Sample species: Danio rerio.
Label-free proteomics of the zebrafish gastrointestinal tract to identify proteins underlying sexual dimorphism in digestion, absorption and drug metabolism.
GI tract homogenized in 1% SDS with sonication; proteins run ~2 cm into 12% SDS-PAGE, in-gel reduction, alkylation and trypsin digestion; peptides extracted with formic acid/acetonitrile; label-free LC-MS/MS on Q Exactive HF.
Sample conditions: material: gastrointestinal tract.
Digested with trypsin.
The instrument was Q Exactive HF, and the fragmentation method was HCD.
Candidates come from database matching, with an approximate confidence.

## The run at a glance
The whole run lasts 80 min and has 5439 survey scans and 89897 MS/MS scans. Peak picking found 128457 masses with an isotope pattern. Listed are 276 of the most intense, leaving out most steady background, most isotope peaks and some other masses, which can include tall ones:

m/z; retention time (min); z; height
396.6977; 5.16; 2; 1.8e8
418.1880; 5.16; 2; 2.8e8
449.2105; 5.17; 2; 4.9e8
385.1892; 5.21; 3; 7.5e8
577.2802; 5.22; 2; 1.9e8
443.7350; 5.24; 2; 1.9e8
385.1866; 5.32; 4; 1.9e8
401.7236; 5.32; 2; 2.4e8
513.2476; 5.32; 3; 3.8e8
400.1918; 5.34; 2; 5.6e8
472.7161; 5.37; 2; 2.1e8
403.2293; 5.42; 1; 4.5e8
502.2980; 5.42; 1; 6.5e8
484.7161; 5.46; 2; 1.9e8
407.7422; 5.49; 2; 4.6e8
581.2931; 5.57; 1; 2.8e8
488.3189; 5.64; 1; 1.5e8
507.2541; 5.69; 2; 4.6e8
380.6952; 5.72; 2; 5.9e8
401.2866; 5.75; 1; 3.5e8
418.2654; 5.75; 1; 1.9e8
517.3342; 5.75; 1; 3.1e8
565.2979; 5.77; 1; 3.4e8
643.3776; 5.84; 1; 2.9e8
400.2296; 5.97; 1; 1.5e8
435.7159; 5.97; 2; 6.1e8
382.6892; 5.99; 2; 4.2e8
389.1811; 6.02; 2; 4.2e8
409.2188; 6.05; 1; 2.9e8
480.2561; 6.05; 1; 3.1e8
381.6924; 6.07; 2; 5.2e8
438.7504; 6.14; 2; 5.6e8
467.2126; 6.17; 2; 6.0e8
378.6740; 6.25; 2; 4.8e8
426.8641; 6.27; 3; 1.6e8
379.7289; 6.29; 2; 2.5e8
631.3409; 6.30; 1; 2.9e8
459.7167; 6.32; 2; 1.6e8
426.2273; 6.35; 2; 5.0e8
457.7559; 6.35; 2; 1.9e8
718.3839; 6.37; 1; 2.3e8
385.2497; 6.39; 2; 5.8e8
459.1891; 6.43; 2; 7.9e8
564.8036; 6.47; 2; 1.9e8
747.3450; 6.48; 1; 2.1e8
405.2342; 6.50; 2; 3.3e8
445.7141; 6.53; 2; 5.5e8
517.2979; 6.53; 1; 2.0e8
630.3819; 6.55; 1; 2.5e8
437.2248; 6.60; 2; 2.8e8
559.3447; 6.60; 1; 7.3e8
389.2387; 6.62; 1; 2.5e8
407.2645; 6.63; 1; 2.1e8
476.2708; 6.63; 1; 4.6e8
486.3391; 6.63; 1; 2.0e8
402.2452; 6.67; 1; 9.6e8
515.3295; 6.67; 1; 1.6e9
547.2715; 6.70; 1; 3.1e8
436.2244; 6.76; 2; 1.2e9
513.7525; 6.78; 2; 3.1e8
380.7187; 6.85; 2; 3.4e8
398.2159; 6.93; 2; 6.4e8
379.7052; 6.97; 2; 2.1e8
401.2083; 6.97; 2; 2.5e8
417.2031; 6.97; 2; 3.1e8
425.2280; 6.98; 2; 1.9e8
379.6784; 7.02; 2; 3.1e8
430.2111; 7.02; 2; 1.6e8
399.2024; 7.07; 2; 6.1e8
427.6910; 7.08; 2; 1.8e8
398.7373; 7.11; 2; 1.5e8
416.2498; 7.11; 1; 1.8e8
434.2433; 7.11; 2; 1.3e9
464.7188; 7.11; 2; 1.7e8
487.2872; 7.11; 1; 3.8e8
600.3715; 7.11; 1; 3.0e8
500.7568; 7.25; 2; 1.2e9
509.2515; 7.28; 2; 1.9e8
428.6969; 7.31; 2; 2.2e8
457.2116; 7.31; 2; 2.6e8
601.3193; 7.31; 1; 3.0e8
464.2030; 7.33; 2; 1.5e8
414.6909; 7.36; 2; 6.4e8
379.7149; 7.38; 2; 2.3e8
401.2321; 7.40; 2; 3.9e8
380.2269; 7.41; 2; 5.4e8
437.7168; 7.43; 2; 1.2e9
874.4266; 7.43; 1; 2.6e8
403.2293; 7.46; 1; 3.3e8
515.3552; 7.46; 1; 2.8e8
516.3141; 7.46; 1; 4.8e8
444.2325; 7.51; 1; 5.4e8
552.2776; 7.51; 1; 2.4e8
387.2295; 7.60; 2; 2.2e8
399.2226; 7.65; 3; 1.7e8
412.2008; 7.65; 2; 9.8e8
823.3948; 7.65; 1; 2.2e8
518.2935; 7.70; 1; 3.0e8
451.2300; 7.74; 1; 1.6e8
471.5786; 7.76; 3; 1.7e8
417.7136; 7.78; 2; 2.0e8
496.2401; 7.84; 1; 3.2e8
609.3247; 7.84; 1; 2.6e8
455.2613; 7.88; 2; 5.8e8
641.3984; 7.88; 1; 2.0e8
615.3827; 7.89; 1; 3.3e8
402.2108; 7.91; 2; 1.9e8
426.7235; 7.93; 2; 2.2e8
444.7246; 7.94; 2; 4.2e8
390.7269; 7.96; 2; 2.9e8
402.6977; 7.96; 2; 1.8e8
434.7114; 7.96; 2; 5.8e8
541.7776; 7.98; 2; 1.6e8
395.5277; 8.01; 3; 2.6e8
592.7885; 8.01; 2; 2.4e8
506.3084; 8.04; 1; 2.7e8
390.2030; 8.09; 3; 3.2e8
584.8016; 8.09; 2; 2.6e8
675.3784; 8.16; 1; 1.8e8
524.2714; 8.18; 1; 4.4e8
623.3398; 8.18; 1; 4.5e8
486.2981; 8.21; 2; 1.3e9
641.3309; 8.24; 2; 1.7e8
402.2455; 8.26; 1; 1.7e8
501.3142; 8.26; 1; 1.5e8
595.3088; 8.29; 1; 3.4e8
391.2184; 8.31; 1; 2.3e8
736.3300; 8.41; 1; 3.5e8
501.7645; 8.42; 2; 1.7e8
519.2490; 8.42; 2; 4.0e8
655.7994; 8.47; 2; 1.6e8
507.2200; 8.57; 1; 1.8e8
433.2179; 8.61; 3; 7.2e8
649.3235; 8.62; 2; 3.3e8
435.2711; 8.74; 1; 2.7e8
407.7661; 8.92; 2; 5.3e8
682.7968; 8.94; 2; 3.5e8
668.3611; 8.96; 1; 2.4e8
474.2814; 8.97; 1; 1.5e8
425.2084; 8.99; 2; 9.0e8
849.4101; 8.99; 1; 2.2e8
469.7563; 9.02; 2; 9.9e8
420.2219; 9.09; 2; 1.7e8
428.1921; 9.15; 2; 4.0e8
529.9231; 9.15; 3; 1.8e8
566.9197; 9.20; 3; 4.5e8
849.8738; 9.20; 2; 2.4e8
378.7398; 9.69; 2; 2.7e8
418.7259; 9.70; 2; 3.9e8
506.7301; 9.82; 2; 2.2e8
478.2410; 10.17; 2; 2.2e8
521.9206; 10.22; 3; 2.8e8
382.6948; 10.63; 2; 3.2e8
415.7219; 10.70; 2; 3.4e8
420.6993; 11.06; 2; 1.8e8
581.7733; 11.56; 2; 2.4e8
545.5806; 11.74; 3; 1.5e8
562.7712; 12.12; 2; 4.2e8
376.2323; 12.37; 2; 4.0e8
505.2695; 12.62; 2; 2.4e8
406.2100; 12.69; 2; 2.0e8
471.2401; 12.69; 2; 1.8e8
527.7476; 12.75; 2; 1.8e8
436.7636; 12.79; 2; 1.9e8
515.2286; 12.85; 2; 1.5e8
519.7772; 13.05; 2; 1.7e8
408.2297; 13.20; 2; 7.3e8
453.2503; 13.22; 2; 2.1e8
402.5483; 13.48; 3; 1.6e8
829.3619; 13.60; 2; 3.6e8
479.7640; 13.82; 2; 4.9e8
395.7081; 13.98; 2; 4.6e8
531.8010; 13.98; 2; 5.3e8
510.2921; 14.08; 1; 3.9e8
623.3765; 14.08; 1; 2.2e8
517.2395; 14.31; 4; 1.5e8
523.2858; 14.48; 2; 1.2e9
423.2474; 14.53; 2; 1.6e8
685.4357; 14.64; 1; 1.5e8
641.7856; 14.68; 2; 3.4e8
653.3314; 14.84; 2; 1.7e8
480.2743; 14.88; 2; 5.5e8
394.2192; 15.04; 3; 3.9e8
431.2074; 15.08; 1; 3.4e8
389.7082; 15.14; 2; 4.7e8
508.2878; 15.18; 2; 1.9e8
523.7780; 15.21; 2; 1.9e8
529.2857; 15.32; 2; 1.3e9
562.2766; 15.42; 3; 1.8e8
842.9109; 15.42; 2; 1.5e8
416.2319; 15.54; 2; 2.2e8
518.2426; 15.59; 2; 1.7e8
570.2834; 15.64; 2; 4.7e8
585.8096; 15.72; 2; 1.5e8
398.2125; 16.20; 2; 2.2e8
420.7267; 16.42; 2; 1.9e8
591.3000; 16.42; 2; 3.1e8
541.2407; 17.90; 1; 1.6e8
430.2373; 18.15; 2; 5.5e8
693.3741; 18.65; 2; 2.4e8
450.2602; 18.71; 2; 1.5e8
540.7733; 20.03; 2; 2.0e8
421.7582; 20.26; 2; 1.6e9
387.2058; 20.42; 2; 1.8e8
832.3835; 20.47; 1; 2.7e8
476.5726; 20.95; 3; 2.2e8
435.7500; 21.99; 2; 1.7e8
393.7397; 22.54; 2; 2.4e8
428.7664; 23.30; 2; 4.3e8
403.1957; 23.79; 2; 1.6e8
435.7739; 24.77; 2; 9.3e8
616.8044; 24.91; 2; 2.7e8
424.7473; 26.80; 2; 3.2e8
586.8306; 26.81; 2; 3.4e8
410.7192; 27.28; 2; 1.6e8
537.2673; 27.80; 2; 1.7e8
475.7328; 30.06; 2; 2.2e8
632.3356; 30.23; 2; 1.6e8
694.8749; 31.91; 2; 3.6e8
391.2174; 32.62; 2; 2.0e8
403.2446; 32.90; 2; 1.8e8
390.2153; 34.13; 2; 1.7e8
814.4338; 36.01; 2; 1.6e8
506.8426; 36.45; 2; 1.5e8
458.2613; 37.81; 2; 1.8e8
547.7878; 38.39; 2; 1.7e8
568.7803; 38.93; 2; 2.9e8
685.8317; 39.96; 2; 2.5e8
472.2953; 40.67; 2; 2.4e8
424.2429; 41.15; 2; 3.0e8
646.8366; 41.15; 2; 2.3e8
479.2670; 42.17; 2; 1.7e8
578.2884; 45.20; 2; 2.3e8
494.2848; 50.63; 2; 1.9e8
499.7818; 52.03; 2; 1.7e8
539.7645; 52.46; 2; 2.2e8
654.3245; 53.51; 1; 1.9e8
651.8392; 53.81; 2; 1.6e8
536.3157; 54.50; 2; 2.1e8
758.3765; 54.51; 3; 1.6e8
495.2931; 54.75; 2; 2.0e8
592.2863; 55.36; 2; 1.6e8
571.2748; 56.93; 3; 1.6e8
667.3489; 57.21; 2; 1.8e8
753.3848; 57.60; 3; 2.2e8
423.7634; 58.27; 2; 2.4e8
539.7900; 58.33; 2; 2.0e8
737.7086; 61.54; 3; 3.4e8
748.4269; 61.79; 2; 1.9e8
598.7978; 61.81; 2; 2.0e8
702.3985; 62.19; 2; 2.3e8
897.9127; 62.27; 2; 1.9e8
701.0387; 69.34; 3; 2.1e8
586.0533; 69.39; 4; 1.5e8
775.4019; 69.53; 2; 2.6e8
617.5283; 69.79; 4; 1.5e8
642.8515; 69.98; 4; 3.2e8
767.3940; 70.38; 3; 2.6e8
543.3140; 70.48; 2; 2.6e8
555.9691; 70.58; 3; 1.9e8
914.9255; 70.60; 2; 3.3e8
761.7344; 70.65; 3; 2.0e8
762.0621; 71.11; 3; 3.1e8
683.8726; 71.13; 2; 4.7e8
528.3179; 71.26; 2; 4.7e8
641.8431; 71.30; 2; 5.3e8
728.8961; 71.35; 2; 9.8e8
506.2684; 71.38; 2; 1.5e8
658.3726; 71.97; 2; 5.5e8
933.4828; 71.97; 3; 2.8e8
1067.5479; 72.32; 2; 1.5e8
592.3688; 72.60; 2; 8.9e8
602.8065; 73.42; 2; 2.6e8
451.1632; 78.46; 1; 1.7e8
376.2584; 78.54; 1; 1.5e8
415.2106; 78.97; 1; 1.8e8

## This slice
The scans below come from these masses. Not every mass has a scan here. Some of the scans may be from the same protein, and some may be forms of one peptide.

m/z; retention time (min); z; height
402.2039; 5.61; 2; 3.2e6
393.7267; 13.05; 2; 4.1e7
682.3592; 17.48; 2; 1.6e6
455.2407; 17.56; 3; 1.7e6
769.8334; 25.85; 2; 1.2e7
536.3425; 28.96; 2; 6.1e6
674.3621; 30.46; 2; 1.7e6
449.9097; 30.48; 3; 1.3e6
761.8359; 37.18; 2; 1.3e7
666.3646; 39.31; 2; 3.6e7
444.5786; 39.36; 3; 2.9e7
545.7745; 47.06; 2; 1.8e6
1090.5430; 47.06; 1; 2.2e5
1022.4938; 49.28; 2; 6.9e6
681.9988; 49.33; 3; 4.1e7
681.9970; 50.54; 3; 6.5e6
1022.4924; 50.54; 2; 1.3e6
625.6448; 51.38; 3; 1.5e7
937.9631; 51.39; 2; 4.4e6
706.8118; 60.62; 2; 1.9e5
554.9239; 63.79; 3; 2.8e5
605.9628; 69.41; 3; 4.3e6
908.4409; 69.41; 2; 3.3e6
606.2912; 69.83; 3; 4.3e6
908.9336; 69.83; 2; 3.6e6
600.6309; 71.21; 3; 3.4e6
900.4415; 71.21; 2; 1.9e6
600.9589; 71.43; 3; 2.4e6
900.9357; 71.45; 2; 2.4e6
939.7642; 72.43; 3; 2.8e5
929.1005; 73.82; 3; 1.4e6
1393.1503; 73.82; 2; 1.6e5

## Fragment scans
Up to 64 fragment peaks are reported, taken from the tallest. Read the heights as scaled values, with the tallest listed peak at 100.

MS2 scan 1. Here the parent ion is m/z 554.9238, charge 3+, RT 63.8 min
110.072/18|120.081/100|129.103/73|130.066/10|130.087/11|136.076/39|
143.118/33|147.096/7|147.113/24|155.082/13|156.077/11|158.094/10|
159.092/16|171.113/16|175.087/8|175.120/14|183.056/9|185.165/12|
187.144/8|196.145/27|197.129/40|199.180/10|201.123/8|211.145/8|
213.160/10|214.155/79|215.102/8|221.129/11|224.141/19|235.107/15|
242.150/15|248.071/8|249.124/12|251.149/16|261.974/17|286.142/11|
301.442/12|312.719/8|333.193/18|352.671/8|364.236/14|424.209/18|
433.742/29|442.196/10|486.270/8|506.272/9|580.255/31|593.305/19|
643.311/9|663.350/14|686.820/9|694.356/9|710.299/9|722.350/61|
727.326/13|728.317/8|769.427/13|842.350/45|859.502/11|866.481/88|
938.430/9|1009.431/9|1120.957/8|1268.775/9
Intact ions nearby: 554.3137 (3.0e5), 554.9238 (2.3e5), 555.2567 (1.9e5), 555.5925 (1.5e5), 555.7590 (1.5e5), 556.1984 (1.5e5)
Call: IHLGGDEVDFSC[Carbamidomethyl]WK
Confidence in the match: 99%
Alternatives: n/a
Source protein: Beta-hexosaminidase (hexb, A2BHD8)
Labelled peaks: y1 = 147.113, y2 = 333.193, y4 = 580.255, y5 = 727.326, y6 = 842.350, b2 = 251.149, b3 = 364.236, b6 = 593.305, b7 = 722.350, y1-H2O = 129.103, y1-NH3 = 130.087, y5-NH3 = 710.299, b7-H2O++ = 352.671, a7 = 694.356, Imm-H = 110.072, Imm-F = 120.081, Imm-W = 159.092

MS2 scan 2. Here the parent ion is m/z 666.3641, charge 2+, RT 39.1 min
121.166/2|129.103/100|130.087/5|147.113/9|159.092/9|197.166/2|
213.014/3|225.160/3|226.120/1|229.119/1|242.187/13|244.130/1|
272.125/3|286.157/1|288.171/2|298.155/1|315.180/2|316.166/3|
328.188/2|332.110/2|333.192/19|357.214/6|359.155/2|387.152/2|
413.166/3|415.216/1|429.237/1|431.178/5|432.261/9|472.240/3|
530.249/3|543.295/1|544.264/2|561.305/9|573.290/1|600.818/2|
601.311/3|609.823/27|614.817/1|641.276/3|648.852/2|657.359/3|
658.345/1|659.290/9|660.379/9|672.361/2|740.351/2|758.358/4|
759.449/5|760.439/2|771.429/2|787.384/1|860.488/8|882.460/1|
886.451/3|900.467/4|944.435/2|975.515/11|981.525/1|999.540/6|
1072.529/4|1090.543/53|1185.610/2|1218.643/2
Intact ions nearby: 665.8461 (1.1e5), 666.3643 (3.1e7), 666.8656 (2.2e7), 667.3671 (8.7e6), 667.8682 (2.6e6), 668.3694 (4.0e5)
Call: LKDDTVVEVWK
Confidence in the match: 99%
Alternatives: n/a
Source protein: Beta-hexosaminidase (hexb, A2BHD8)
Labelled peaks: y1 = 147.113, y2 = 333.192, y3 = 432.261, y4 = 561.305, y5 = 660.379, y6 = 759.449, y7 = 860.488, y8 = 975.515, y9 = 1090.543, y10 = 1218.643, y10++ = 609.823, b2 = 242.187, b3 = 357.214, b4 = 472.240, b5 = 573.290, b6 = 672.361, b7 = 771.429, b8 = 900.467, b9 = 999.540, b10 = 1185.610, y1-H2O = 129.103, y1-NH3 = 130.087, y2-H2O = 315.180, y2-NH3 = 316.166, y4-H2O = 543.295, y9-H2O = 1072.529, y10-H2O++ = 600.818, y10-NH3++ = 601.311, b2-NH3 = 225.160, b8-H2O = 882.460, b9-H2O = 981.525, prec-H2O++ = 657.359, int(VE) = 229.119, int(KD) = 244.130, int(VW) = 286.157, int(VVE) = 328.188, int(DDT) = 332.110, int(KDD) = 359.155, int(DTVV) = 415.216, int(TVVE) = 429.237, int(DDTV) = 431.178, Imm-W = 159.092

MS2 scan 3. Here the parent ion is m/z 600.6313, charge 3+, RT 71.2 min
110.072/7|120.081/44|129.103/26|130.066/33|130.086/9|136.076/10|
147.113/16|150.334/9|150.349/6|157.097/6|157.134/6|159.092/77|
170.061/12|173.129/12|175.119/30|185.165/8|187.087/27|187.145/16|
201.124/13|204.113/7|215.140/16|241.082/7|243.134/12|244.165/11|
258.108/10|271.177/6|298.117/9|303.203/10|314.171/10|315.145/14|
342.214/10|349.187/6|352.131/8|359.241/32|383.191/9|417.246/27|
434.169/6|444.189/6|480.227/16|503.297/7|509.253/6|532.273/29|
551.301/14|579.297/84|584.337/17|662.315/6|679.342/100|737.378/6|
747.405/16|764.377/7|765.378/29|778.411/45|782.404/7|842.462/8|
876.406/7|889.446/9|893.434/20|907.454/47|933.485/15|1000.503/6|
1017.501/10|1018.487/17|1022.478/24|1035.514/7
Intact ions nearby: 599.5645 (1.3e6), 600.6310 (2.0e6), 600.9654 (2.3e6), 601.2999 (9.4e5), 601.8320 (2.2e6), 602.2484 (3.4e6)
Call: KGYMVWQEVFDNGVK
Confidence in the match: 99%
Alternatives: n/a
Source protein: Beta-hexosaminidase (hexb, A2BHD8)
Labelled peaks: y1 = 147.113, y3 = 303.203, y4 = 417.246, y5 = 532.273, y6 = 679.342, y7 = 778.411, y8 = 907.454, y9 = 1035.514, b3 = 349.187, b4 = 480.227, b5 = 579.297, b6 = 765.378, b6++ = 383.191, b7 = 893.434, b8 = 1022.478, y1-H2O = 129.103, y1-NH3 = 130.086, y6-NH3 = 662.315, y8-H2O = 889.446, y9-H2O = 1017.501, y9-NH3 = 1018.487, y9-H2O++ = 509.253, b7-NH3 = 876.406, a5 = 551.301, a6 = 737.378, int(GV) = 157.097, int(QE) = 258.108, int(WQ) = 315.145, int(GYM) = 352.131, int(FDNG) = 434.169, int(WQE) = 444.189, Imm-F = 120.081, Imm-Y = 136.076, Imm-W = 159.092

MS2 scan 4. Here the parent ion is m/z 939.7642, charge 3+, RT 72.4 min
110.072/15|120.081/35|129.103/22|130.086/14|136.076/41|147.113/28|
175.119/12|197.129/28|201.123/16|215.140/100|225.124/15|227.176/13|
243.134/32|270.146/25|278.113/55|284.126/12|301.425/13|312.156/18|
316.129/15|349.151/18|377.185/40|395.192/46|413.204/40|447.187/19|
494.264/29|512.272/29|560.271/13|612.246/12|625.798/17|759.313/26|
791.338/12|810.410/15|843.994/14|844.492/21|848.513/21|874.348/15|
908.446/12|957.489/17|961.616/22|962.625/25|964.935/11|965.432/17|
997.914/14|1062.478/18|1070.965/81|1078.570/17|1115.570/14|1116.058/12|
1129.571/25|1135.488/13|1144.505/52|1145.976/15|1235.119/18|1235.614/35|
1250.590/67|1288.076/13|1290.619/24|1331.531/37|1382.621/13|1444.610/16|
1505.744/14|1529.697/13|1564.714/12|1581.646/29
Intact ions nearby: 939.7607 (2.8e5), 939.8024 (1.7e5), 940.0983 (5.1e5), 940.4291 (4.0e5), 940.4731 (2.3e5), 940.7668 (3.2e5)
Call: EISTVFPDAYIHLGGDEVDFSC[Carbamidomethyl]W[Dioxidation]K
Confidence in the match: 40%
Alternatives: n/a
Source protein: Beta-hexosaminidase (hexb, A2BHD8), if the peptide is right
Labelled peaks: y1 = 147.113, y4 = 612.246, y5 = 759.313, y6 = 874.348, y11 = 1331.531, y12 = 1444.610, y13 = 1581.646, y13++ = 791.338, y16++ = 964.935, y18++ = 1070.965, y19++ = 1144.505, y22++ = 1288.076, b2 = 243.134, y1-H2O = 129.103, y1-NH3 = 130.086, y19-H2O++ = 1135.488, b2-H2O = 225.124, b3-H2O = 312.156, b4-H2O = 413.204, b5-H2O = 512.272, a2 = 215.140, int(IS) = 201.123, int(PDA) = 284.126, int(PDAY) = 447.187, int(PDAYI) = 560.271, Imm-H = 110.072, Imm-F = 120.081, Imm-Y = 136.076, y16++ iso1 = 965.432

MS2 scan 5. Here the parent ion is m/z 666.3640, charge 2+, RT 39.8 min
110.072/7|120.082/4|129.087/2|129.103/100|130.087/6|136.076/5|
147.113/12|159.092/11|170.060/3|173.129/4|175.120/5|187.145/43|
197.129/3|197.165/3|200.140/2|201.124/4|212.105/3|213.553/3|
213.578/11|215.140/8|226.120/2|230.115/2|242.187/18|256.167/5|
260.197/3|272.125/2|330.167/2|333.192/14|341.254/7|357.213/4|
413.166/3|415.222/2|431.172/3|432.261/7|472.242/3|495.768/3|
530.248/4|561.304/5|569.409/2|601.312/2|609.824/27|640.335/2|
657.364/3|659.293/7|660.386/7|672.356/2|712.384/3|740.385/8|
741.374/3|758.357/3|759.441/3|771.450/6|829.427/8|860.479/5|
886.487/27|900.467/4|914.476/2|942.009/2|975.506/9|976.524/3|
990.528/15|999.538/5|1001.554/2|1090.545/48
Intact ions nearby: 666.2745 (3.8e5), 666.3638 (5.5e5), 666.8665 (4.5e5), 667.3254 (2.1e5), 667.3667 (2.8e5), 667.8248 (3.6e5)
The same precursor as scan 2. Recurring here: that scan's b9, y1, y2, y3, y4, y6, y9 and y10++.
Call: LKDDTVVEVWK
Confidence in the match: 99%
Alternatives: n/a
Source protein: Beta-hexosaminidase (hexb, A2BHD8)
Labelled peaks: y1 = 147.113, y2 = 333.192, y3 = 432.261, y4 = 561.304, y6 = 759.441, y9 = 1090.545, y10++ = 609.824, b2 = 242.187, b3 = 357.213, b4 = 472.242, b6 = 672.356, b8 = 900.467, b9 = 999.538, y1-H2O = 129.103, y1-NH3 = 130.087, y10-NH3++ = 601.312, prec-H2O++ = 657.364, int(DTVV) = 415.222, Imm-W = 159.092

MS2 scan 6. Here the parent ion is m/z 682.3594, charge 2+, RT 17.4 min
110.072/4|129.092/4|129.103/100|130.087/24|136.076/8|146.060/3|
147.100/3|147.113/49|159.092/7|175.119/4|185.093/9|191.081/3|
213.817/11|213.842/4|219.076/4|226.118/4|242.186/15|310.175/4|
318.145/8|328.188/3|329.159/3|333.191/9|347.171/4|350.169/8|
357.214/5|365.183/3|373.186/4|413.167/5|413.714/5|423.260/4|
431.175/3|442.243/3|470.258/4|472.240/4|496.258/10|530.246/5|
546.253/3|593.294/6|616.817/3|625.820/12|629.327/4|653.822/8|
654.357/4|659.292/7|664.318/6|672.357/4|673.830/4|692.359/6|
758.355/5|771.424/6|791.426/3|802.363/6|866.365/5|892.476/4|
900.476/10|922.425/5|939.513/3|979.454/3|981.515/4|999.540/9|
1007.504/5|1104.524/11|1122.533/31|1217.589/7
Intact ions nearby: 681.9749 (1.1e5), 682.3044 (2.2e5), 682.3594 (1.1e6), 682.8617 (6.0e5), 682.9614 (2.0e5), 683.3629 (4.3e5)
Relative to scan 2, the neutral mass is about 31.99 Da heavier. Recurring here: scan 2's b2, b3, b4, b6, b7, b8, b9 and y1. Moved by the same mass: scan 2's y2 to 365.183, y4 to 593.294, y5 to 692.359, y6 to 791.426, y7 to 892.476.
Call: LKDDTVVEVW[Dioxidation]K
Confidence in the match: 90%
Alternatives: n/a
Source protein: Beta-hexosaminidase (hexb, A2BHD8)
Labelled peaks: y1 = 147.113, y2 = 365.183, y4 = 593.294, y5 = 692.359, y6 = 791.426, y7 = 892.476, y8 = 1007.504, y9 = 1122.533, y10++ = 625.820, b2 = 242.186, b3 = 357.214, b4 = 472.240, b6 = 672.357, b7 = 771.424, b8 = 900.476, b9 = 999.540, y1-H2O = 129.103, y1-NH3 = 130.087, y2-H2O = 347.171, y9-H2O = 1104.524, y10-H2O++ = 616.817, b9-H2O = 981.515, int(VVE-H2O) = 310.175, int(VW[Dioxidation]) = 318.145, int(VVE) = 328.188, int(DDTV) = 431.175, int(VEVW[Dioxidation]) = 546.253, Imm-W = 159.092

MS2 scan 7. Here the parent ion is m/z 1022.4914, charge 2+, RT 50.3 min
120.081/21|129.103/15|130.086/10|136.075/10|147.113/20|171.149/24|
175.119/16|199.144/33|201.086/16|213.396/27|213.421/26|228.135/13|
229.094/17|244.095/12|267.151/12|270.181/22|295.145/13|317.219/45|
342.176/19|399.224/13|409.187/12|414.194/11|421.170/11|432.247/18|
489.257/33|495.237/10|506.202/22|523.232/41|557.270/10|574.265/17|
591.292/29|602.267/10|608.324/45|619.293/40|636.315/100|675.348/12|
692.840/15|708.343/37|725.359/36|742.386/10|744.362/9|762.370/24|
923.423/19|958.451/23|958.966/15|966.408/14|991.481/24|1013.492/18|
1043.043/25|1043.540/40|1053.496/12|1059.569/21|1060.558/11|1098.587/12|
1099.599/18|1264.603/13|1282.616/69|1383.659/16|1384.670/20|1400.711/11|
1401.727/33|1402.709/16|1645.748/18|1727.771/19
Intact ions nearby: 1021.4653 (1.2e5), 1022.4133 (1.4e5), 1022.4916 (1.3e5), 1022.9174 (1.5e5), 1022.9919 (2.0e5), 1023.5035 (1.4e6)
Call: VVAEFDTPGHTQSWGN[Deamidated]GIK
Confidence in the match: 99%
Alternatives: n/a
Source protein: Beta-hexosaminidase (hexb, A2BHD8)
Labelled peaks: y1 = 147.113, y3 = 317.219, y4 = 432.247, y6 = 675.348, y9 = 991.481, y13 = 1383.659, y15 = 1645.748, y17++ = 923.423, b2 = 199.144, b3 = 270.181, b4 = 399.224, b7 = 762.370, b10 = 1053.496, b12 = 1282.616, b16 = 1727.771, y1-H2O = 129.103, y1-NH3 = 130.086, b7-H2O = 744.362, b12-H2O = 1264.603, a2 = 171.149, prec-H2O++ = 1013.492, Imm-F = 120.081, y13 iso1 = 1384.670

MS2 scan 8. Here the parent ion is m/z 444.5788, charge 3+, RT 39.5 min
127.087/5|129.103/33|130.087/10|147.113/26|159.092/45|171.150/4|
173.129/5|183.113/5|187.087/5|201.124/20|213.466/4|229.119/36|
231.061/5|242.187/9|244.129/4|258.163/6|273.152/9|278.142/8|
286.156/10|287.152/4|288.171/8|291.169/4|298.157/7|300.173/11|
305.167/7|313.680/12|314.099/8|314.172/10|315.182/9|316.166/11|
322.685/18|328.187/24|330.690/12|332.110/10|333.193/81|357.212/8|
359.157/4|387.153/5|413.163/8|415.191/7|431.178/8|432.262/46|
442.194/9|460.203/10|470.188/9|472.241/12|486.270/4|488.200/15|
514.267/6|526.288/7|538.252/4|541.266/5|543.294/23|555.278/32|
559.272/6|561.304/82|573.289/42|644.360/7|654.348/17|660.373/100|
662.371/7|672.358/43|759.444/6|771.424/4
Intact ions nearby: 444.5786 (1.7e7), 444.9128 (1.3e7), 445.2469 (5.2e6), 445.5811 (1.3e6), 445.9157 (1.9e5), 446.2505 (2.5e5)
Same neutral mass as scan 2, in a different charge state and at about the same time. The peaks in common include scan 2's b6, b7, y1, y2, y3, y4, y5 and y6.
Call: LKDDTVVEVWK
Confidence in the match: 99%
Alternatives: n/a
Source protein: Beta-hexosaminidase (hexb, A2BHD8)
Labelled peaks: y1 = 147.113, y2 = 333.193, y3 = 432.262, y4 = 561.304, y5 = 660.373, y5++ = 330.690, y6 = 759.444, b2 = 242.187, b3 = 357.212, b4 = 472.241, b5 = 573.289, b6 = 672.358, b7 = 771.424, y1-H2O = 129.103, y1-NH3 = 130.087, y2-H2O = 315.182, y2-NH3 = 316.166, y4-H2O = 543.294, b5-H2O = 555.278, b5-H2O++ = 278.142, b6-H2O = 654.348, a6 = 644.360, int(TV-CO) = 173.129, int(TV-H2O) = 183.113, int(TV) = 201.124, int(VE) = 229.119, int(DD) = 231.061, int(KD) = 244.129, int(VW) = 286.156, int(DDT-H2O) = 314.099, int(VVE) = 328.187, int(DDT) = 332.110, int(KDD) = 359.157, int(DDTV) = 431.178, int(KDDT) = 460.203, int(VEVW) = 514.267, Imm-W = 159.092

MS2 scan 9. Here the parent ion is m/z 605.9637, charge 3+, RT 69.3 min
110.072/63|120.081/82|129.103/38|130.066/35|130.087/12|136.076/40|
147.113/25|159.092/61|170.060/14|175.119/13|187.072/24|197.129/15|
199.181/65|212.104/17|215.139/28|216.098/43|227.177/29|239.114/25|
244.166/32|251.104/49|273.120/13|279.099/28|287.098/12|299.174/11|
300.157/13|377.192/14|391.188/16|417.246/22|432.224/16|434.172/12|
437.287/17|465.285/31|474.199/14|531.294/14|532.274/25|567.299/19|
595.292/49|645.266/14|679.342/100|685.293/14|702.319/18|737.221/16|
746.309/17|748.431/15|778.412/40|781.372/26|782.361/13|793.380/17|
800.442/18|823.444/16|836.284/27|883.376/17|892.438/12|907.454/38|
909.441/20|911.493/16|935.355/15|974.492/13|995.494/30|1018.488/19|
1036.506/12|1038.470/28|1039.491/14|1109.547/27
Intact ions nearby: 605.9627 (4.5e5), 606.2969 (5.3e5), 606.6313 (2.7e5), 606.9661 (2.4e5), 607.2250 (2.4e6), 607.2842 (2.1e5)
Relative to scan 3, the neutral mass is about 16.00 Da heavier. The peaks in common include that scan's y1, y4, y5, y6, y7 and y8. Moved by the same mass, divided by the ion's charge: that scan's b5 to 595.292, b6 to 781.372, b6++ to 391.188, b8 to 1038.470.
Call: KGYM[Oxidation]VWQEVFDNGVK
Confidence in the match: 99%
Alternatives: n/a
Source protein: Beta-hexosaminidase (hexb, A2BHD8)
Labelled peaks: y1 = 147.113, y4 = 417.246, y5 = 532.274, y6 = 679.342, y7 = 778.412, y8 = 907.454, b5 = 595.292, b6 = 781.372, b6++ = 391.188, b8 = 1038.470, y1-H2O = 129.103, y1-NH3 = 130.087, y9-NH3 = 1018.488, b4-CH4SO = 432.224, b5-CH4SO = 531.294, a5 = 567.299, int(DNG) = 287.098, Imm-F = 120.081, Imm-Y = 136.076, Imm-W = 159.092

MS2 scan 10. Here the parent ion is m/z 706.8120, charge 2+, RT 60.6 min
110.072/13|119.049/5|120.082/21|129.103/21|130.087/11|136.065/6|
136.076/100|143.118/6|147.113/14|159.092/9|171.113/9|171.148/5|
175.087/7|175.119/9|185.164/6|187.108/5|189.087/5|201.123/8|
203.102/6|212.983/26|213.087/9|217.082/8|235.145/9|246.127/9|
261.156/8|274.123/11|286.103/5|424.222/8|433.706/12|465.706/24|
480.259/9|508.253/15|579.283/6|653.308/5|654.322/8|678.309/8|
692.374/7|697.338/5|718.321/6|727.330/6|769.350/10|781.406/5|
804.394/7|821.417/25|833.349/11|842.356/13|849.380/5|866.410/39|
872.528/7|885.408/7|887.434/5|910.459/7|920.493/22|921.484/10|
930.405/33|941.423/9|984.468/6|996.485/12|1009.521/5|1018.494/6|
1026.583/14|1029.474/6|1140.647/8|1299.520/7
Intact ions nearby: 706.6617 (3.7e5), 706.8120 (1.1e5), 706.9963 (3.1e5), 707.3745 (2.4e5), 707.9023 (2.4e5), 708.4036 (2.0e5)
Compared with scan 1, the neutral mass is about 250.14 Da lighter. The peaks in common include that scan's y1, y5 and y6.
Call: LGGDEVDFSC[Carbamidomethyl]WK
Confidence in the match: 90%
Alternatives: n/a
Source protein: Beta-hexosaminidase (hexb, A2BHD8)
Labelled peaks: y1 = 147.113, y5 = 727.330, y6 = 842.356, y7 = 941.423, y11 = 1299.520, b2 = 171.113, y1-H2O = 129.103, y1-NH3 = 130.087, a2 = 143.118, Imm-F = 120.082, Imm-W = 159.092

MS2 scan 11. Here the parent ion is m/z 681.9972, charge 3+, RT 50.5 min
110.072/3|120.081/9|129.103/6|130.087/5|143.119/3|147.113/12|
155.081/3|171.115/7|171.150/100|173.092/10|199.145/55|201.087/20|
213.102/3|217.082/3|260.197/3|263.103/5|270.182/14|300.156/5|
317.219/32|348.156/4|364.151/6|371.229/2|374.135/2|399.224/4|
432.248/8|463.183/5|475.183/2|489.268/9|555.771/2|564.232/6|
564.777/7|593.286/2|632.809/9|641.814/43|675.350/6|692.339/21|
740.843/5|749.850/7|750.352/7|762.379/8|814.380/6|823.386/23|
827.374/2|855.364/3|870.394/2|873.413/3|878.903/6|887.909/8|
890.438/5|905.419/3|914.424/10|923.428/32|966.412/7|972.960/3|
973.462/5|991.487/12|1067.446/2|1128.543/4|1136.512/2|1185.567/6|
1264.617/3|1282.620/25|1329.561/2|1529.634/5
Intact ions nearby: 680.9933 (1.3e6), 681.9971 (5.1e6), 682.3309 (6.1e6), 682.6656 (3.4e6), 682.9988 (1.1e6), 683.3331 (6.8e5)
Same neutral mass as scan 7, at another charge and at about the same time. The peaks in common include scan 7's b4, b12, y1, y3, y4, y6, y9 and y17++.
Call: VVAEFDTPGHTQSWGN[Deamidated]GIK
Confidence in the match: 99%
Alternatives: n/a
Source protein: Beta-hexosaminidase (hexb, A2BHD8)
Labelled peaks: y1 = 147.113, y2 = 260.197, y3 = 317.219, y4 = 432.248, y5 = 489.268, y6 = 675.350, y8 = 890.438, y9 = 991.487, y10 = 1128.543, y10++ = 564.777, y11 = 1185.567, y11++ = 593.286, y13++ = 692.339, y14++ = 749.850, y15++ = 823.386, y16++ = 887.909, y17++ = 923.428, y18++ = 972.960, b2 = 199.145, b3 = 270.182, b4 = 399.224, b12 = 1282.620, b12++ = 641.814, y1-H2O = 129.103, y1-NH3 = 130.087, y8-NH3 = 873.413, y10-H2O++ = 555.771, y14-H2O++ = 740.843, y15-H2O++ = 814.380, y16-H2O++ = 878.903, y17-H2O++ = 914.424, b12-H2O++ = 632.809, a2 = 171.150, a4 = 371.229, int(VA-CO) = 143.119, int(PG) = 155.081, int(VA) = 171.115, int(AE-CO) = 173.092, int(AE) = 201.087, int(DT) = 217.082, int(FD) = 263.103, int(VAE) = 300.156, int(AEF) = 348.156, int(FDT) = 364.151, int(AEFD) = 463.183, Imm-H = 110.072, Imm-F = 120.081, y14++ iso1 = 750.352, y18++ iso1 = 973.462

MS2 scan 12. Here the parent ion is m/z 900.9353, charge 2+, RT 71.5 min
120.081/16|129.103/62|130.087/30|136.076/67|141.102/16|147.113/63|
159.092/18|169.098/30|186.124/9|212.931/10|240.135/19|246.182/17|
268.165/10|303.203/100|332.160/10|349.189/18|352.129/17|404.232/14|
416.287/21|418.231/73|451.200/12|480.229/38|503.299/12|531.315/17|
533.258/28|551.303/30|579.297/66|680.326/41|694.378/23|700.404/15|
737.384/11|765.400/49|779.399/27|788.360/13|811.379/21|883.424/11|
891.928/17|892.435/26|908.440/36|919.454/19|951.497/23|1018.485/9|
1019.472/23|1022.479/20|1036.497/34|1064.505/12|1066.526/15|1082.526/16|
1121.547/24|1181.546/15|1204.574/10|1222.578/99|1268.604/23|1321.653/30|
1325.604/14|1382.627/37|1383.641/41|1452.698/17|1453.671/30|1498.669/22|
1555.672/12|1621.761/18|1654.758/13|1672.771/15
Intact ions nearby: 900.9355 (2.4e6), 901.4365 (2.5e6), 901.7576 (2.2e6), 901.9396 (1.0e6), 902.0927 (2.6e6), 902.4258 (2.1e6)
Against scan 3, this peptide measures about 0.98 Da heavier. Recurring here: that scan's b3, b4, b5, b8, y1 and y3. Shifted by that mass: scan 3's y4 to 418.231, y5 to 533.258, y6 to 680.326, y7 to 779.399, y8 to 908.440.
Call: KGYMVWQEVFDN[Deamidated]GVK
Confidence in the match: 99%
Alternatives: n/a
Source protein: Beta-hexosaminidase (hexb, A2BHD8)
Labelled peaks: y1 = 147.113, y2 = 246.182, y3 = 303.203, y4 = 418.231, y5 = 533.258, y6 = 680.326, y7 = 779.399, y8 = 908.440, y9 = 1036.497, y10 = 1222.578, y11 = 1321.653, y12 = 1452.698, y14 = 1672.771, b2 = 186.124, b3 = 349.189, b4 = 480.229, b5 = 579.297, b8 = 1022.479, b9 = 1121.547, b11 = 1383.641, b12 = 1498.669, b14 = 1654.758, y1-H2O = 129.103, y1-NH3 = 130.087, y9-H2O = 1018.485, y9-NH3 = 1019.472, y10-H2O = 1204.574, b2-NH3 = 169.098, b3-NH3 = 332.160, a5 = 551.303, prec-H2O++ = 891.928, int(GYMV) = 451.200, Imm-F = 120.081, Imm-Y = 136.076, Imm-W = 159.092, prec-H2O++ iso1 = 892.435

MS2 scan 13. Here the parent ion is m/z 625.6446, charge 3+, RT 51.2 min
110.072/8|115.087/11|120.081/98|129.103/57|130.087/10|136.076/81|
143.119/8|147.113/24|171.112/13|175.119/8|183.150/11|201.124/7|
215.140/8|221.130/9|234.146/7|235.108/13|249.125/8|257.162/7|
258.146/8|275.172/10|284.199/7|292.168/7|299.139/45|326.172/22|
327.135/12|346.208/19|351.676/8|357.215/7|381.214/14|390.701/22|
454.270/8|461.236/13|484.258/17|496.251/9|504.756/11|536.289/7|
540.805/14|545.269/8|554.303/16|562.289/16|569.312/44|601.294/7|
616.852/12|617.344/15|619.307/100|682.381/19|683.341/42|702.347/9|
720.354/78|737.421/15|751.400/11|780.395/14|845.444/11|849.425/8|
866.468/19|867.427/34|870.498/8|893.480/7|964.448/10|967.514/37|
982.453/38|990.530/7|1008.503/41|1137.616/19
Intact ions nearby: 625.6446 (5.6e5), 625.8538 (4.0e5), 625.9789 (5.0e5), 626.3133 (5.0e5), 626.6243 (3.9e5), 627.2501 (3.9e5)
Call: YYKVEPLDFTGTDAQK
Confidence in the match: 99%
Alternatives: n/a
Source protein: Beta-hexosaminidase (hexb, A2BHD8)
Labelled peaks: y1 = 147.113, y2 = 275.172, y3 = 346.208, y4 = 461.236, y5 = 562.289, y6 = 619.307, y7 = 720.354, y8 = 867.427, y9 = 982.453, b2 = 327.135, b4 = 554.303, b5 = 683.341, b6 = 780.395, b6++ = 390.701, b7 = 893.480, b8 = 1008.503, b8++ = 504.756, y1-H2O = 129.103, y1-NH3 = 130.087, y2-H2O = 257.162, y2-NH3 = 258.146, y6-H2O = 601.294, y7-H2O = 702.347, y7-H2O++ = 351.676, y9-H2O = 964.448, b4-H2O = 536.289, a2 = 299.139, int(FT-CO) = 221.130, int(FT) = 249.125, int(YK) = 292.168, int(VEP) = 326.172, int(KVE) = 357.215, int(KVEP) = 454.270, Imm-F = 120.081, Imm-Y = 136.076
Likely co-fragmented peptide: IGLTELKDFSK [z=2] - b2 = 171.112, y2 = 234.146, b3 = 284.199, y3 = 381.214, y6 = 737.421, y7 = 866.468, b8 = 870.498, y8 = 967.514, y10 = 1137.616

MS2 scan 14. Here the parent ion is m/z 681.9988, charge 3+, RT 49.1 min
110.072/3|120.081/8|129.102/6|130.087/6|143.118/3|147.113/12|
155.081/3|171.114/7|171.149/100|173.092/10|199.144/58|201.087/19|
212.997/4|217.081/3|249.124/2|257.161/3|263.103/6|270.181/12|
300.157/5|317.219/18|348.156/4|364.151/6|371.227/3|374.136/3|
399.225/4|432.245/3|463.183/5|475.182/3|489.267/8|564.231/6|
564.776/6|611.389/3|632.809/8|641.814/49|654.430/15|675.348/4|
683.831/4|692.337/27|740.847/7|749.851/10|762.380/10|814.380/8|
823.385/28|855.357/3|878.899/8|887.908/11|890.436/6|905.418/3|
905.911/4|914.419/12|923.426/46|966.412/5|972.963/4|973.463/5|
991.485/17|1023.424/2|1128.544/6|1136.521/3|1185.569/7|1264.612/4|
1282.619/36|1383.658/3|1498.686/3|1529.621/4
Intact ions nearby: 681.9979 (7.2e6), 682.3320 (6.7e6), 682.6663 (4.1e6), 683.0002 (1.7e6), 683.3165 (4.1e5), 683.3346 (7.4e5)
The same precursor as scan 11. Shared peaks include scan 11's y10++, y11, y13++, y14++, y15++, y16++, y17++ and y18++.
Call: VVAEFDTPGHTQSWGN[Deamidated]GIK
Confidence in the match: 99%
Alternatives: n/a
Source protein: Beta-hexosaminidase (hexb, A2BHD8)
Labelled peaks: y1 = 147.113, y3 = 317.219, y4 = 432.245, y5 = 489.267, y6 = 675.348, y8 = 890.436, y9 = 991.485, y10 = 1128.544, y10++ = 564.776, y11 = 1185.569, y13 = 1383.658, y13++ = 692.337, y14 = 1498.686, y14++ = 749.851, y15++ = 823.385, y16++ = 887.908, y17++ = 923.426, y18++ = 972.963, b2 = 199.144, b3 = 270.181, b4 = 399.225, b12 = 1282.619, b12++ = 641.814, y1-H2O = 129.102, y1-NH3 = 130.087, y13-NH3++ = 683.831, y14-H2O++ = 740.847, y15-H2O++ = 814.380, y16-H2O++ = 878.899, y17-H2O++ = 914.419, a2 = 171.149, a4 = 371.227, int(VA-CO) = 143.118, int(PG) = 155.081, int(VA) = 171.114, int(AE-CO) = 173.092, int(AE) = 201.087, int(DT) = 217.081, int(FD) = 263.103, int(VAE) = 300.157, int(AEF) = 348.156, int(FDT) = 364.151, int(AEFD) = 463.183, Imm-H = 110.072, Imm-F = 120.081, y18++ iso1 = 973.463

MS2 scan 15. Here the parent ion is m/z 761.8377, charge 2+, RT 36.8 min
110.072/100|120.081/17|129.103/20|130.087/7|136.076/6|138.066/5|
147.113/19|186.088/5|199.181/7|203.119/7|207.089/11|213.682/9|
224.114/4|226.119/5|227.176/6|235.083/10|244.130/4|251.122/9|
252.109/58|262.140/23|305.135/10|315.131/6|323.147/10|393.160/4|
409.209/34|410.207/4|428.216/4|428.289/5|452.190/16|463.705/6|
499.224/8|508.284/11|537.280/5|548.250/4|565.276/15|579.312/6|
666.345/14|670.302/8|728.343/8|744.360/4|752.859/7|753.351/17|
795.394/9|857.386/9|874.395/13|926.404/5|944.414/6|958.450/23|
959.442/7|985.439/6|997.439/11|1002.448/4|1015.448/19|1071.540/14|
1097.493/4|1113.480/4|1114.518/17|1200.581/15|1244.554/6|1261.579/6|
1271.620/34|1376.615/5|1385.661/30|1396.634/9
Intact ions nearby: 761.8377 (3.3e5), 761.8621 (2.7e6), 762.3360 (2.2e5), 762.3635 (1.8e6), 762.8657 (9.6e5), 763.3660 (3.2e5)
Call: FMNQQGFGTDYSK
Confidence in the match: 90%
Alternatives: n/a
Source protein: Beta-hexosaminidase (hexb, A2BHD8)
Labelled peaks: y1 = 147.113, y6 = 670.302, y8 = 874.395, y9 = 1002.448, y11 = 1244.554, b3 = 393.160, y1-H2O = 129.103, y1-NH3 = 130.087, y10-NH3 = 1113.480, a2 = 251.122, Imm-F = 120.081, Imm-Y = 136.076
Likely co-fragmented peptide: HNAEIYESAVFDK [z=2] - b2 = 252.109, y2 = 262.140, b3 = 323.147, y3 = 409.209, b4 = 452.190, b5 = 565.276, y5 = 579.312, y6 = 666.345, y7 = 795.394, b8 = 944.414, y8 = 958.450, b9 = 1015.448, y9 = 1071.540, b10 = 1114.518, y10 = 1200.581, b11 = 1261.579, y11 = 1271.620, b12 = 1376.615, y12 = 1385.661

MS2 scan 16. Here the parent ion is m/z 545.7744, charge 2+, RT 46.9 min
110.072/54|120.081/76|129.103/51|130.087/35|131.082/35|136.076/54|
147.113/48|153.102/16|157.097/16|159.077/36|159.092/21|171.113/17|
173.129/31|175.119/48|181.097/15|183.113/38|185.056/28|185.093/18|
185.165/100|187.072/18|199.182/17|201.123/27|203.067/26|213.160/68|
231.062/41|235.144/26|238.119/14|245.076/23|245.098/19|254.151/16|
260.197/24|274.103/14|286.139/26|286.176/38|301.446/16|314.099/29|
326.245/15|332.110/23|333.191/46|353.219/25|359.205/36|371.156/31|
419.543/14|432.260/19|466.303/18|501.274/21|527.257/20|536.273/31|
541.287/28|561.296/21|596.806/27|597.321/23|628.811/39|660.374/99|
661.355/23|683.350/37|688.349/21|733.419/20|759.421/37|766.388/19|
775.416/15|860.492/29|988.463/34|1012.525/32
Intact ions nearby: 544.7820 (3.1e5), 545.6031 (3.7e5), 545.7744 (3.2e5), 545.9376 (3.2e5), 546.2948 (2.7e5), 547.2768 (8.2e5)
Compared with scan 5, the neutral mass is about 241.18 Da lighter. Shared peaks include that scan's y1, y2, y3 and y4. Moved by the same mass: scan 5's b4 to 231.062 (b2 here).
Call: DDTVVEVWK
Confidence in the match: 99%
Alternatives: n/a
Source protein: Beta-hexosaminidase (hexb, A2BHD8)
Labelled peaks: y1 = 147.113, y2 = 333.191, y3 = 432.260, y4 = 561.296, y5 = 660.374, y7 = 860.492, b2 = 231.062, b3 = 332.110, y1-H2O = 129.103, y1-NH3 = 130.087, b3-H2O = 314.099, a2 = 203.067, Imm-W = 159.092
Likely co-fragmented peptide: LGDVYVNDAFGTAHR [z=3] - b2 = 171.113, y1 = 175.119, b3 = 286.139, y5 = 541.287, y6 = 688.349, y9 = 988.463

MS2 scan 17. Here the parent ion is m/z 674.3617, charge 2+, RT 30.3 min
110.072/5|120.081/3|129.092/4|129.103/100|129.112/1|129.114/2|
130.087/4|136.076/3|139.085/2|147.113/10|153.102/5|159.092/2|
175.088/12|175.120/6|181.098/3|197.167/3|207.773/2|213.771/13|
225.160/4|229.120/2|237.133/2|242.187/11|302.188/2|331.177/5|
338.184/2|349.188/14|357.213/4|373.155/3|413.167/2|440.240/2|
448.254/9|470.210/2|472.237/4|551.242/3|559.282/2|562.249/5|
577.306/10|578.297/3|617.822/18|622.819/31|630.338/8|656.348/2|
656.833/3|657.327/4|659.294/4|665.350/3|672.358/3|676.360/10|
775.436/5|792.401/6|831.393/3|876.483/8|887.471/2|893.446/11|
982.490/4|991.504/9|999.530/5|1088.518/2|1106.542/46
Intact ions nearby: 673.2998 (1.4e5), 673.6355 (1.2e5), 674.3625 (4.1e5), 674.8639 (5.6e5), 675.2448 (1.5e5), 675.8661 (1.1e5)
Against scan 8, the neutral mass is about 15.99 Da heavier. Shared peaks include scan 8's b2, b3, b4, b6 and y1. Moved by the same mass: scan 8's y2 to 349.188, y3 to 448.254, y4 to 577.306, y5 to 676.360, y6 to 775.436.
Call: LKDDTVVEVW[Oxidation]K
Confidence in the match: 90%
Alternatives: n/a
Source protein: Beta-hexosaminidase (hexb, A2BHD8)
Labelled peaks: y1 = 147.113, y2 = 349.188, y3 = 448.254, y4 = 577.306, y5 = 676.360, y6 = 775.436, y7 = 876.483, y8 = 991.504, y9 = 1106.542, y10++ = 617.822, b2 = 242.187, b3 = 357.213, b4 = 472.237, b6 = 672.358, b9 = 999.530, y1-H2O = 129.103, y1-NH3 = 130.087, y2-H2O = 331.177, y4-H2O = 559.282, y9-H2O = 1088.518, b2-NH3 = 225.160, prec-H2O++ = 665.350, int(VE) = 229.120, Imm-W = 159.092

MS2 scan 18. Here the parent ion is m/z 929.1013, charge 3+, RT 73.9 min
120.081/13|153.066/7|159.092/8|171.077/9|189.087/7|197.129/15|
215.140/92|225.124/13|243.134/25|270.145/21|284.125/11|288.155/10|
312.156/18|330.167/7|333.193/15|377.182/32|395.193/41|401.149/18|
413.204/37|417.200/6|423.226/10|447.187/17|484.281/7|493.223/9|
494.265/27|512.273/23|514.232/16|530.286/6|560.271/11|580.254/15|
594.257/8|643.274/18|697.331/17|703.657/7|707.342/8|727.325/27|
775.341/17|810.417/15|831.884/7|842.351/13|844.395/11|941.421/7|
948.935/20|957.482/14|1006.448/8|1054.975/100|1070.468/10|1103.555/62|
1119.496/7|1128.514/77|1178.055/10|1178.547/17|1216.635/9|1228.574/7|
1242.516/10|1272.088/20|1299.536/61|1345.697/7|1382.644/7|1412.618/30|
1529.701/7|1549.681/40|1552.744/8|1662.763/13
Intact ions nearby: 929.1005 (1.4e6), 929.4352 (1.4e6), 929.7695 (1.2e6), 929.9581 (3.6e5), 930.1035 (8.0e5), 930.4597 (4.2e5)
Against scan 1, the neutral mass is about 1122.53 Da heavier. Shared peaks include scan 1's y2, y4, y5 and y6.
Call: EISTVFPDAYIHLGGDEVDFSC[Carbamidomethyl]WK
Confidence in the match: 99%
Alternatives: n/a
Source protein: Beta-hexosaminidase (hexb, A2BHD8)
Labelled peaks: y2 = 333.193, y3 = 493.223, y4 = 580.254, y5 = 727.325, y6 = 842.351, y7 = 941.421, y8 = 1070.468, y10 = 1242.516, y11 = 1299.536, y12 = 1412.618, y13 = 1549.681, y13++ = 775.341, y14 = 1662.763, y14++ = 831.884, y16++ = 948.935, y17++ = 1006.448, y18++ = 1054.975, y19++ = 1128.514, y20++ = 1178.055, y21++ = 1228.574, y22++ = 1272.088, b2 = 243.134, b3 = 330.167, b5 = 530.286, y19-H2O++ = 1119.496, b2-H2O = 225.124, b3-H2O = 312.156, b4-H2O = 413.204, b5-H2O = 512.273, a2 = 215.140, int(ST-H2O) = 171.077, int(ST) = 189.087, int(STV-H2O) = 270.145, int(PDA) = 284.125, int(STV) = 288.155, int(PDAY) = 447.187, int(PDAYI) = 560.271, int(PDAYIH) = 697.331, Imm-F = 120.081, Imm-W = 159.092, y20++ iso1 = 1178.547

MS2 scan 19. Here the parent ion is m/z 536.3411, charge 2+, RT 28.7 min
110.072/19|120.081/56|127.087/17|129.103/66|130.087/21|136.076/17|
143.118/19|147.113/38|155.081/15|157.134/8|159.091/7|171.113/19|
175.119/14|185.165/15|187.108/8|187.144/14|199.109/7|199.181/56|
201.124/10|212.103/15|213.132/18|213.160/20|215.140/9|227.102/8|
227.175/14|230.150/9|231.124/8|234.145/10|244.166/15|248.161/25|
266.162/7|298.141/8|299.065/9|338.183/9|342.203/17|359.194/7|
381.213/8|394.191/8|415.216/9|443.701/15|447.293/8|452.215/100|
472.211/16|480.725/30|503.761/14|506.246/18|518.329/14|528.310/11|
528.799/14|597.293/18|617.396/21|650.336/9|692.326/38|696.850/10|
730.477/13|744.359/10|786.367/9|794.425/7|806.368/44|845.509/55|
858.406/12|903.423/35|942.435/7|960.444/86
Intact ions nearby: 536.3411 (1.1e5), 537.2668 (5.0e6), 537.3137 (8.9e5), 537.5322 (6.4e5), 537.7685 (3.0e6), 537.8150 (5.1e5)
Call: LLDIVAATKK
Confidence in the match: 95%
Alternatives: n/a
Source protein: Beta-hexosaminidase (hexb, A2BHD8)
Labelled peaks: y1 = 147.113, y4 = 447.293, y5 = 518.329, y6 = 617.396, y7 = 730.477, y8 = 845.509, b2 = 227.175, b3 = 342.203, y1-H2O = 129.103, y1-NH3 = 130.087, a2 = 199.181

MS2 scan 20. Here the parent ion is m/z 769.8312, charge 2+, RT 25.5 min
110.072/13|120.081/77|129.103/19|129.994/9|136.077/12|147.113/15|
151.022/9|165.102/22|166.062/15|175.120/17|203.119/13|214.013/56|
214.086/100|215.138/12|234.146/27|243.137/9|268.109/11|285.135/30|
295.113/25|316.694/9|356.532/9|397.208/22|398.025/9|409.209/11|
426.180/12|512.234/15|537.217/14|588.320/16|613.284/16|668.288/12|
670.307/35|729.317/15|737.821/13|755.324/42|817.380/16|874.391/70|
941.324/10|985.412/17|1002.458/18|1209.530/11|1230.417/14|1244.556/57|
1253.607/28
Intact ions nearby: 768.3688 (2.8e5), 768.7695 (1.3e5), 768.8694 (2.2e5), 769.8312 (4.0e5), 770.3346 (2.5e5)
Relative to scan 15, the neutral mass is about 15.99 Da heavier. Recurring here: scan 15's y1, y6, y8, y9 and y11.
Call: FM[Oxidation]NQQGFGTDYSK
Confidence in the match: 99%
Alternatives: n/a
Source protein: Beta-hexosaminidase (hexb, A2BHD8)
Labelled peaks: y1 = 147.113, y2 = 234.146, y3 = 397.208, y4 = 512.234, y5 = 613.284, y6 = 670.307, y7 = 817.380, y8 = 874.391, y9 = 1002.458, y11 = 1244.556, b2 = 295.113, b4 = 537.217, y1-H2O = 129.103, Imm-F = 120.081, Imm-Y = 136.077

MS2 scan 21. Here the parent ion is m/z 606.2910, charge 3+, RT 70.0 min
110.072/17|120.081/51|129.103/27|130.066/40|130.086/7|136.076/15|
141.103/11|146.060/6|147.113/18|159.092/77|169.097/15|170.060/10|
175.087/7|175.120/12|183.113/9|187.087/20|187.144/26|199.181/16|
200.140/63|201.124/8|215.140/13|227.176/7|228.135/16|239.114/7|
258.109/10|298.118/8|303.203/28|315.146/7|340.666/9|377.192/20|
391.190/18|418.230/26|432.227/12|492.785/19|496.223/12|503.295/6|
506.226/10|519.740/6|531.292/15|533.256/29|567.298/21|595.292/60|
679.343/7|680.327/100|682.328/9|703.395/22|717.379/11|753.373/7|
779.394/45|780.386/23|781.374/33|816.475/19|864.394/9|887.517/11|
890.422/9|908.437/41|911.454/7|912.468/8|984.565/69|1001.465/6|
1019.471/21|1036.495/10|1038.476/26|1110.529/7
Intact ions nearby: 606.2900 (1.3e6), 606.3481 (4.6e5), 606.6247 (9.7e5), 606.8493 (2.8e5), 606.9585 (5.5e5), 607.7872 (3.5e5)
Relative to scan 9, this peptide measures about 0.98 Da heavier. The peaks in common include scan 9's b5, b6, b6++, b8 and y1. Shifted by that mass: that scan's y4 to 418.230, y5 to 533.256, y6 to 680.327, y7 to 779.394, y8 to 908.437.
Call: KGYM[Oxidation]VWQEVFDN[Deamidated]GVK
Confidence in the match: 99%
Alternatives: n/a
Source protein: Beta-hexosaminidase (hexb, A2BHD8)
Labelled peaks: y1 = 147.113, y3 = 303.203, y4 = 418.230, y5 = 533.256, y6 = 680.327, y6++ = 340.666, y7 = 779.394, y8 = 908.437, y9 = 1036.495, b4 = 496.223, b5 = 595.292, b6 = 781.374, b6++ = 391.190, b8 = 1038.476, b8++ = 519.740, y1-H2O = 129.103, y1-NH3 = 130.086, y8-H2O = 890.422, y9-NH3 = 1019.471, b2-NH3 = 169.097, b4-CH4SO = 432.227, b5-CH4SO = 531.292, a5 = 567.298, a6 = 753.373, int(QE) = 258.109, int(WQ) = 315.146, Imm-F = 120.081, Imm-Y = 136.076, Imm-W = 159.092

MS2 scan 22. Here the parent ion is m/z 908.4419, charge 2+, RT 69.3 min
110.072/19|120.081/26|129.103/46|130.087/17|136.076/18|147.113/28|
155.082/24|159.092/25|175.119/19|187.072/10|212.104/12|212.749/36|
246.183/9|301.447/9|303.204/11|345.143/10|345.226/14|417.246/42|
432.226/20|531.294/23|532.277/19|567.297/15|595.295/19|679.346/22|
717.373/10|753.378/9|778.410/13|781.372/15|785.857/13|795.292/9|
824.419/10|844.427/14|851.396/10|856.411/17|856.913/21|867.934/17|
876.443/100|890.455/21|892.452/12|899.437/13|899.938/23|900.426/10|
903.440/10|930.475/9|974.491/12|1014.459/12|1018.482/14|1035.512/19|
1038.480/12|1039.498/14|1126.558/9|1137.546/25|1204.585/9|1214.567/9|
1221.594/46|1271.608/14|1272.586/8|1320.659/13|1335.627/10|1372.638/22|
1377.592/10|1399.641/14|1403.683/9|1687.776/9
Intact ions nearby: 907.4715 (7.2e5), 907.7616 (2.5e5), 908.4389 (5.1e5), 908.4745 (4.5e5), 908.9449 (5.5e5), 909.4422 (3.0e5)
Same neutral mass as scan 9, in a different charge state and at about the same time. Shared peaks include that scan's b5, b6, b8, y1, y4, y5, y6 and y7.
Call: KGYM[Oxidation]VWQEVFDNGVK
Confidence in the match: 99%
Alternatives: n/a
Source protein: Beta-hexosaminidase (hexb, A2BHD8)
Labelled peaks: y1 = 147.113, y2 = 246.183, y3 = 303.204, y4 = 417.246, y5 = 532.277, y6 = 679.346, y7 = 778.410, y9 = 1035.512, y10 = 1221.594, y11 = 1320.659, y14 = 1687.776, b5 = 595.295, b6 = 781.372, b8 = 1038.480, b9 = 1137.546, b11 = 1399.641, b13++ = 785.857, y1-H2O = 129.103, y1-NH3 = 130.087, y9-NH3 = 1018.482, b4-CH4SO = 432.226, b5-CH4SO = 531.294, b6-CH4SO = 717.373, a5 = 567.297, a6 = 753.378, prec-CH4SO++ = 876.443, prec-H2O++ = 899.437, prec-NH3++ = 899.938, Imm-F = 120.081, Imm-Y = 136.076, Imm-W = 159.092

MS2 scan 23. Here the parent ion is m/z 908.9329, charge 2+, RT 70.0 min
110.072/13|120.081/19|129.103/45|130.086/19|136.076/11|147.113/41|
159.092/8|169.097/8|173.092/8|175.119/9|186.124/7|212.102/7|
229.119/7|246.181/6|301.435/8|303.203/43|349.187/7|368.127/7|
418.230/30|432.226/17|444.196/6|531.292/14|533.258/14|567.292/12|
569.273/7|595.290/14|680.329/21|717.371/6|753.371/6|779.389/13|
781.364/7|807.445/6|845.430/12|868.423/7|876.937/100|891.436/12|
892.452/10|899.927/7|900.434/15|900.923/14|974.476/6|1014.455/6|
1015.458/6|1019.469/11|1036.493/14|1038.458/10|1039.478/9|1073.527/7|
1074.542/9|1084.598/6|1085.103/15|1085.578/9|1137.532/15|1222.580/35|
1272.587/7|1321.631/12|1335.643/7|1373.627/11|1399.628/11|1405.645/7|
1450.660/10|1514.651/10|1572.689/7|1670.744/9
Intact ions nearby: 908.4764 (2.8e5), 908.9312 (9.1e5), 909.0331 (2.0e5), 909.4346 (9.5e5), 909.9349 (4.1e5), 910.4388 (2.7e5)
The same neutral mass as scan 21, in a different charge state and at about the same time. Shared peaks include that scan's b8, y1, y3, y4, y5, y6, y7 and y9.
Call: KGYM[Oxidation]VWQEVFDN[Deamidated]GVK
Confidence in the match: 99%
Alternatives: n/a
Source protein: Beta-hexosaminidase (hexb, A2BHD8)
Labelled peaks: y1 = 147.113, y2 = 246.181, y3 = 303.203, y4 = 418.230, y5 = 533.258, y6 = 680.329, y7 = 779.389, y9 = 1036.493, y10 = 1222.580, y11 = 1321.631, b2 = 186.124, b3 = 349.187, b5 = 595.290, b6 = 781.364, b8 = 1038.458, b9 = 1137.532, b9++ = 569.273, b11 = 1399.628, b12 = 1514.651, b14 = 1670.744, y1-H2O = 129.103, y1-NH3 = 130.086, y9-NH3 = 1019.469, y12-H2O = 1450.660, b2-NH3 = 169.097, b4-CH4SO = 432.226, b5-CH4SO = 531.292, b6-CH4SO = 717.371, b7-CH4SO = 845.430, b8-CH4SO = 974.476, b11-CH4SO = 1335.643, a5 = 567.292, a6 = 753.371, prec-CH4SO++ = 876.937, prec-H2O++ = 899.927, prec-NH3++ = 900.434, int(EV) = 229.119, int(GYM[Oxidation]) = 368.127, Imm-F = 120.081, Imm-Y = 136.076, Imm-W = 159.092

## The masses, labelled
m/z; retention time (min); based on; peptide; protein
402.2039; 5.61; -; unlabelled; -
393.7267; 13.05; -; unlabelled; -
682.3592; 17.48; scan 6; LKDDTVVEVW[Dioxidation]K; hexb
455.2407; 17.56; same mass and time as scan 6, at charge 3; LKDDTVVEVW[Dioxidation]K; hexb
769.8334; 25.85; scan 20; FM[Oxidation]NQQGFGTDYSK; hexb
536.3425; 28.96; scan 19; LLDIVAATKK; hexb
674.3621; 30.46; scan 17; LKDDTVVEVW[Oxidation]K; hexb
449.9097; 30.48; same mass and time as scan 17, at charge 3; LKDDTVVEVW[Oxidation]K; hexb
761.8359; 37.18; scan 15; FMNQQGFGTDYSK; hexb
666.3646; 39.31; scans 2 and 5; LKDDTVVEVWK; hexb
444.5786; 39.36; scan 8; LKDDTVVEVWK; hexb
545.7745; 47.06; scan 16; DDTVVEVWK; hexb
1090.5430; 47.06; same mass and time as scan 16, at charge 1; DDTVVEVWK; hexb
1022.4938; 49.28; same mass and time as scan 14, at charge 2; VVAEFDTPGHTQSWGN[Deamidated]GIK; hexb
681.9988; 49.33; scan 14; VVAEFDTPGHTQSWGN[Deamidated]GIK; hexb
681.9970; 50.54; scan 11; VVAEFDTPGHTQSWGN[Deamidated]GIK; hexb
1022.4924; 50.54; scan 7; VVAEFDTPGHTQSWGN[Deamidated]GIK; hexb
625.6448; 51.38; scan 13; YYKVEPLDFTGTDAQK; hexb
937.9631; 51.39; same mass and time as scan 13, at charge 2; YYKVEPLDFTGTDAQK; hexb
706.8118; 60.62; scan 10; LGGDEVDFSC[Carbamidomethyl]WK; hexb
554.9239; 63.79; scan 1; IHLGGDEVDFSC[Carbamidomethyl]WK; hexb
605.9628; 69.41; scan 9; KGYM[Oxidation]VWQEVFDNGVK; hexb
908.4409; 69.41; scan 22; KGYM[Oxidation]VWQEVFDNGVK; hexb
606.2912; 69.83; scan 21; KGYM[Oxidation]VWQEVFDN[Deamidated]GVK; hexb
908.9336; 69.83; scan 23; KGYM[Oxidation]VWQEVFDN[Deamidated]GVK; hexb
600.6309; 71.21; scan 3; KGYMVWQEVFDNGVK; hexb
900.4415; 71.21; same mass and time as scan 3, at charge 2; KGYMVWQEVFDNGVK; hexb
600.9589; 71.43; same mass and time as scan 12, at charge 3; KGYMVWQEVFDN[Deamidated]GVK; hexb
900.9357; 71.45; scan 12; KGYMVWQEVFDN[Deamidated]GVK; hexb
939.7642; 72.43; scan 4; EISTVFPDAYIHLGGDEVDFSC[Carbamidomethyl]W[Dioxidation]K (only a guess); hexb, if the peptide is right
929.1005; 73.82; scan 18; EISTVFPDAYIHLGGDEVDFSC[Carbamidomethyl]WK; hexb
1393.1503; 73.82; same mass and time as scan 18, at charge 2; EISTVFPDAYIHLGGDEVDFSC[Carbamidomethyl]WK; hexb

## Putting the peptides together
- Scans 1, 2, 3, 5, 6, 7, 8, 9, 10, 11, 12, 13, 14, 15, 16, 17, 18, 19, 20, 21, 22 and 23: 10 peptides of Beta-hexosaminidase (hexb, A2BHD8). These scans cover residues 268-286, 322-345, 353-365, 374-408 and 446-461 of its 541 residues. Scan 4 may belong here too.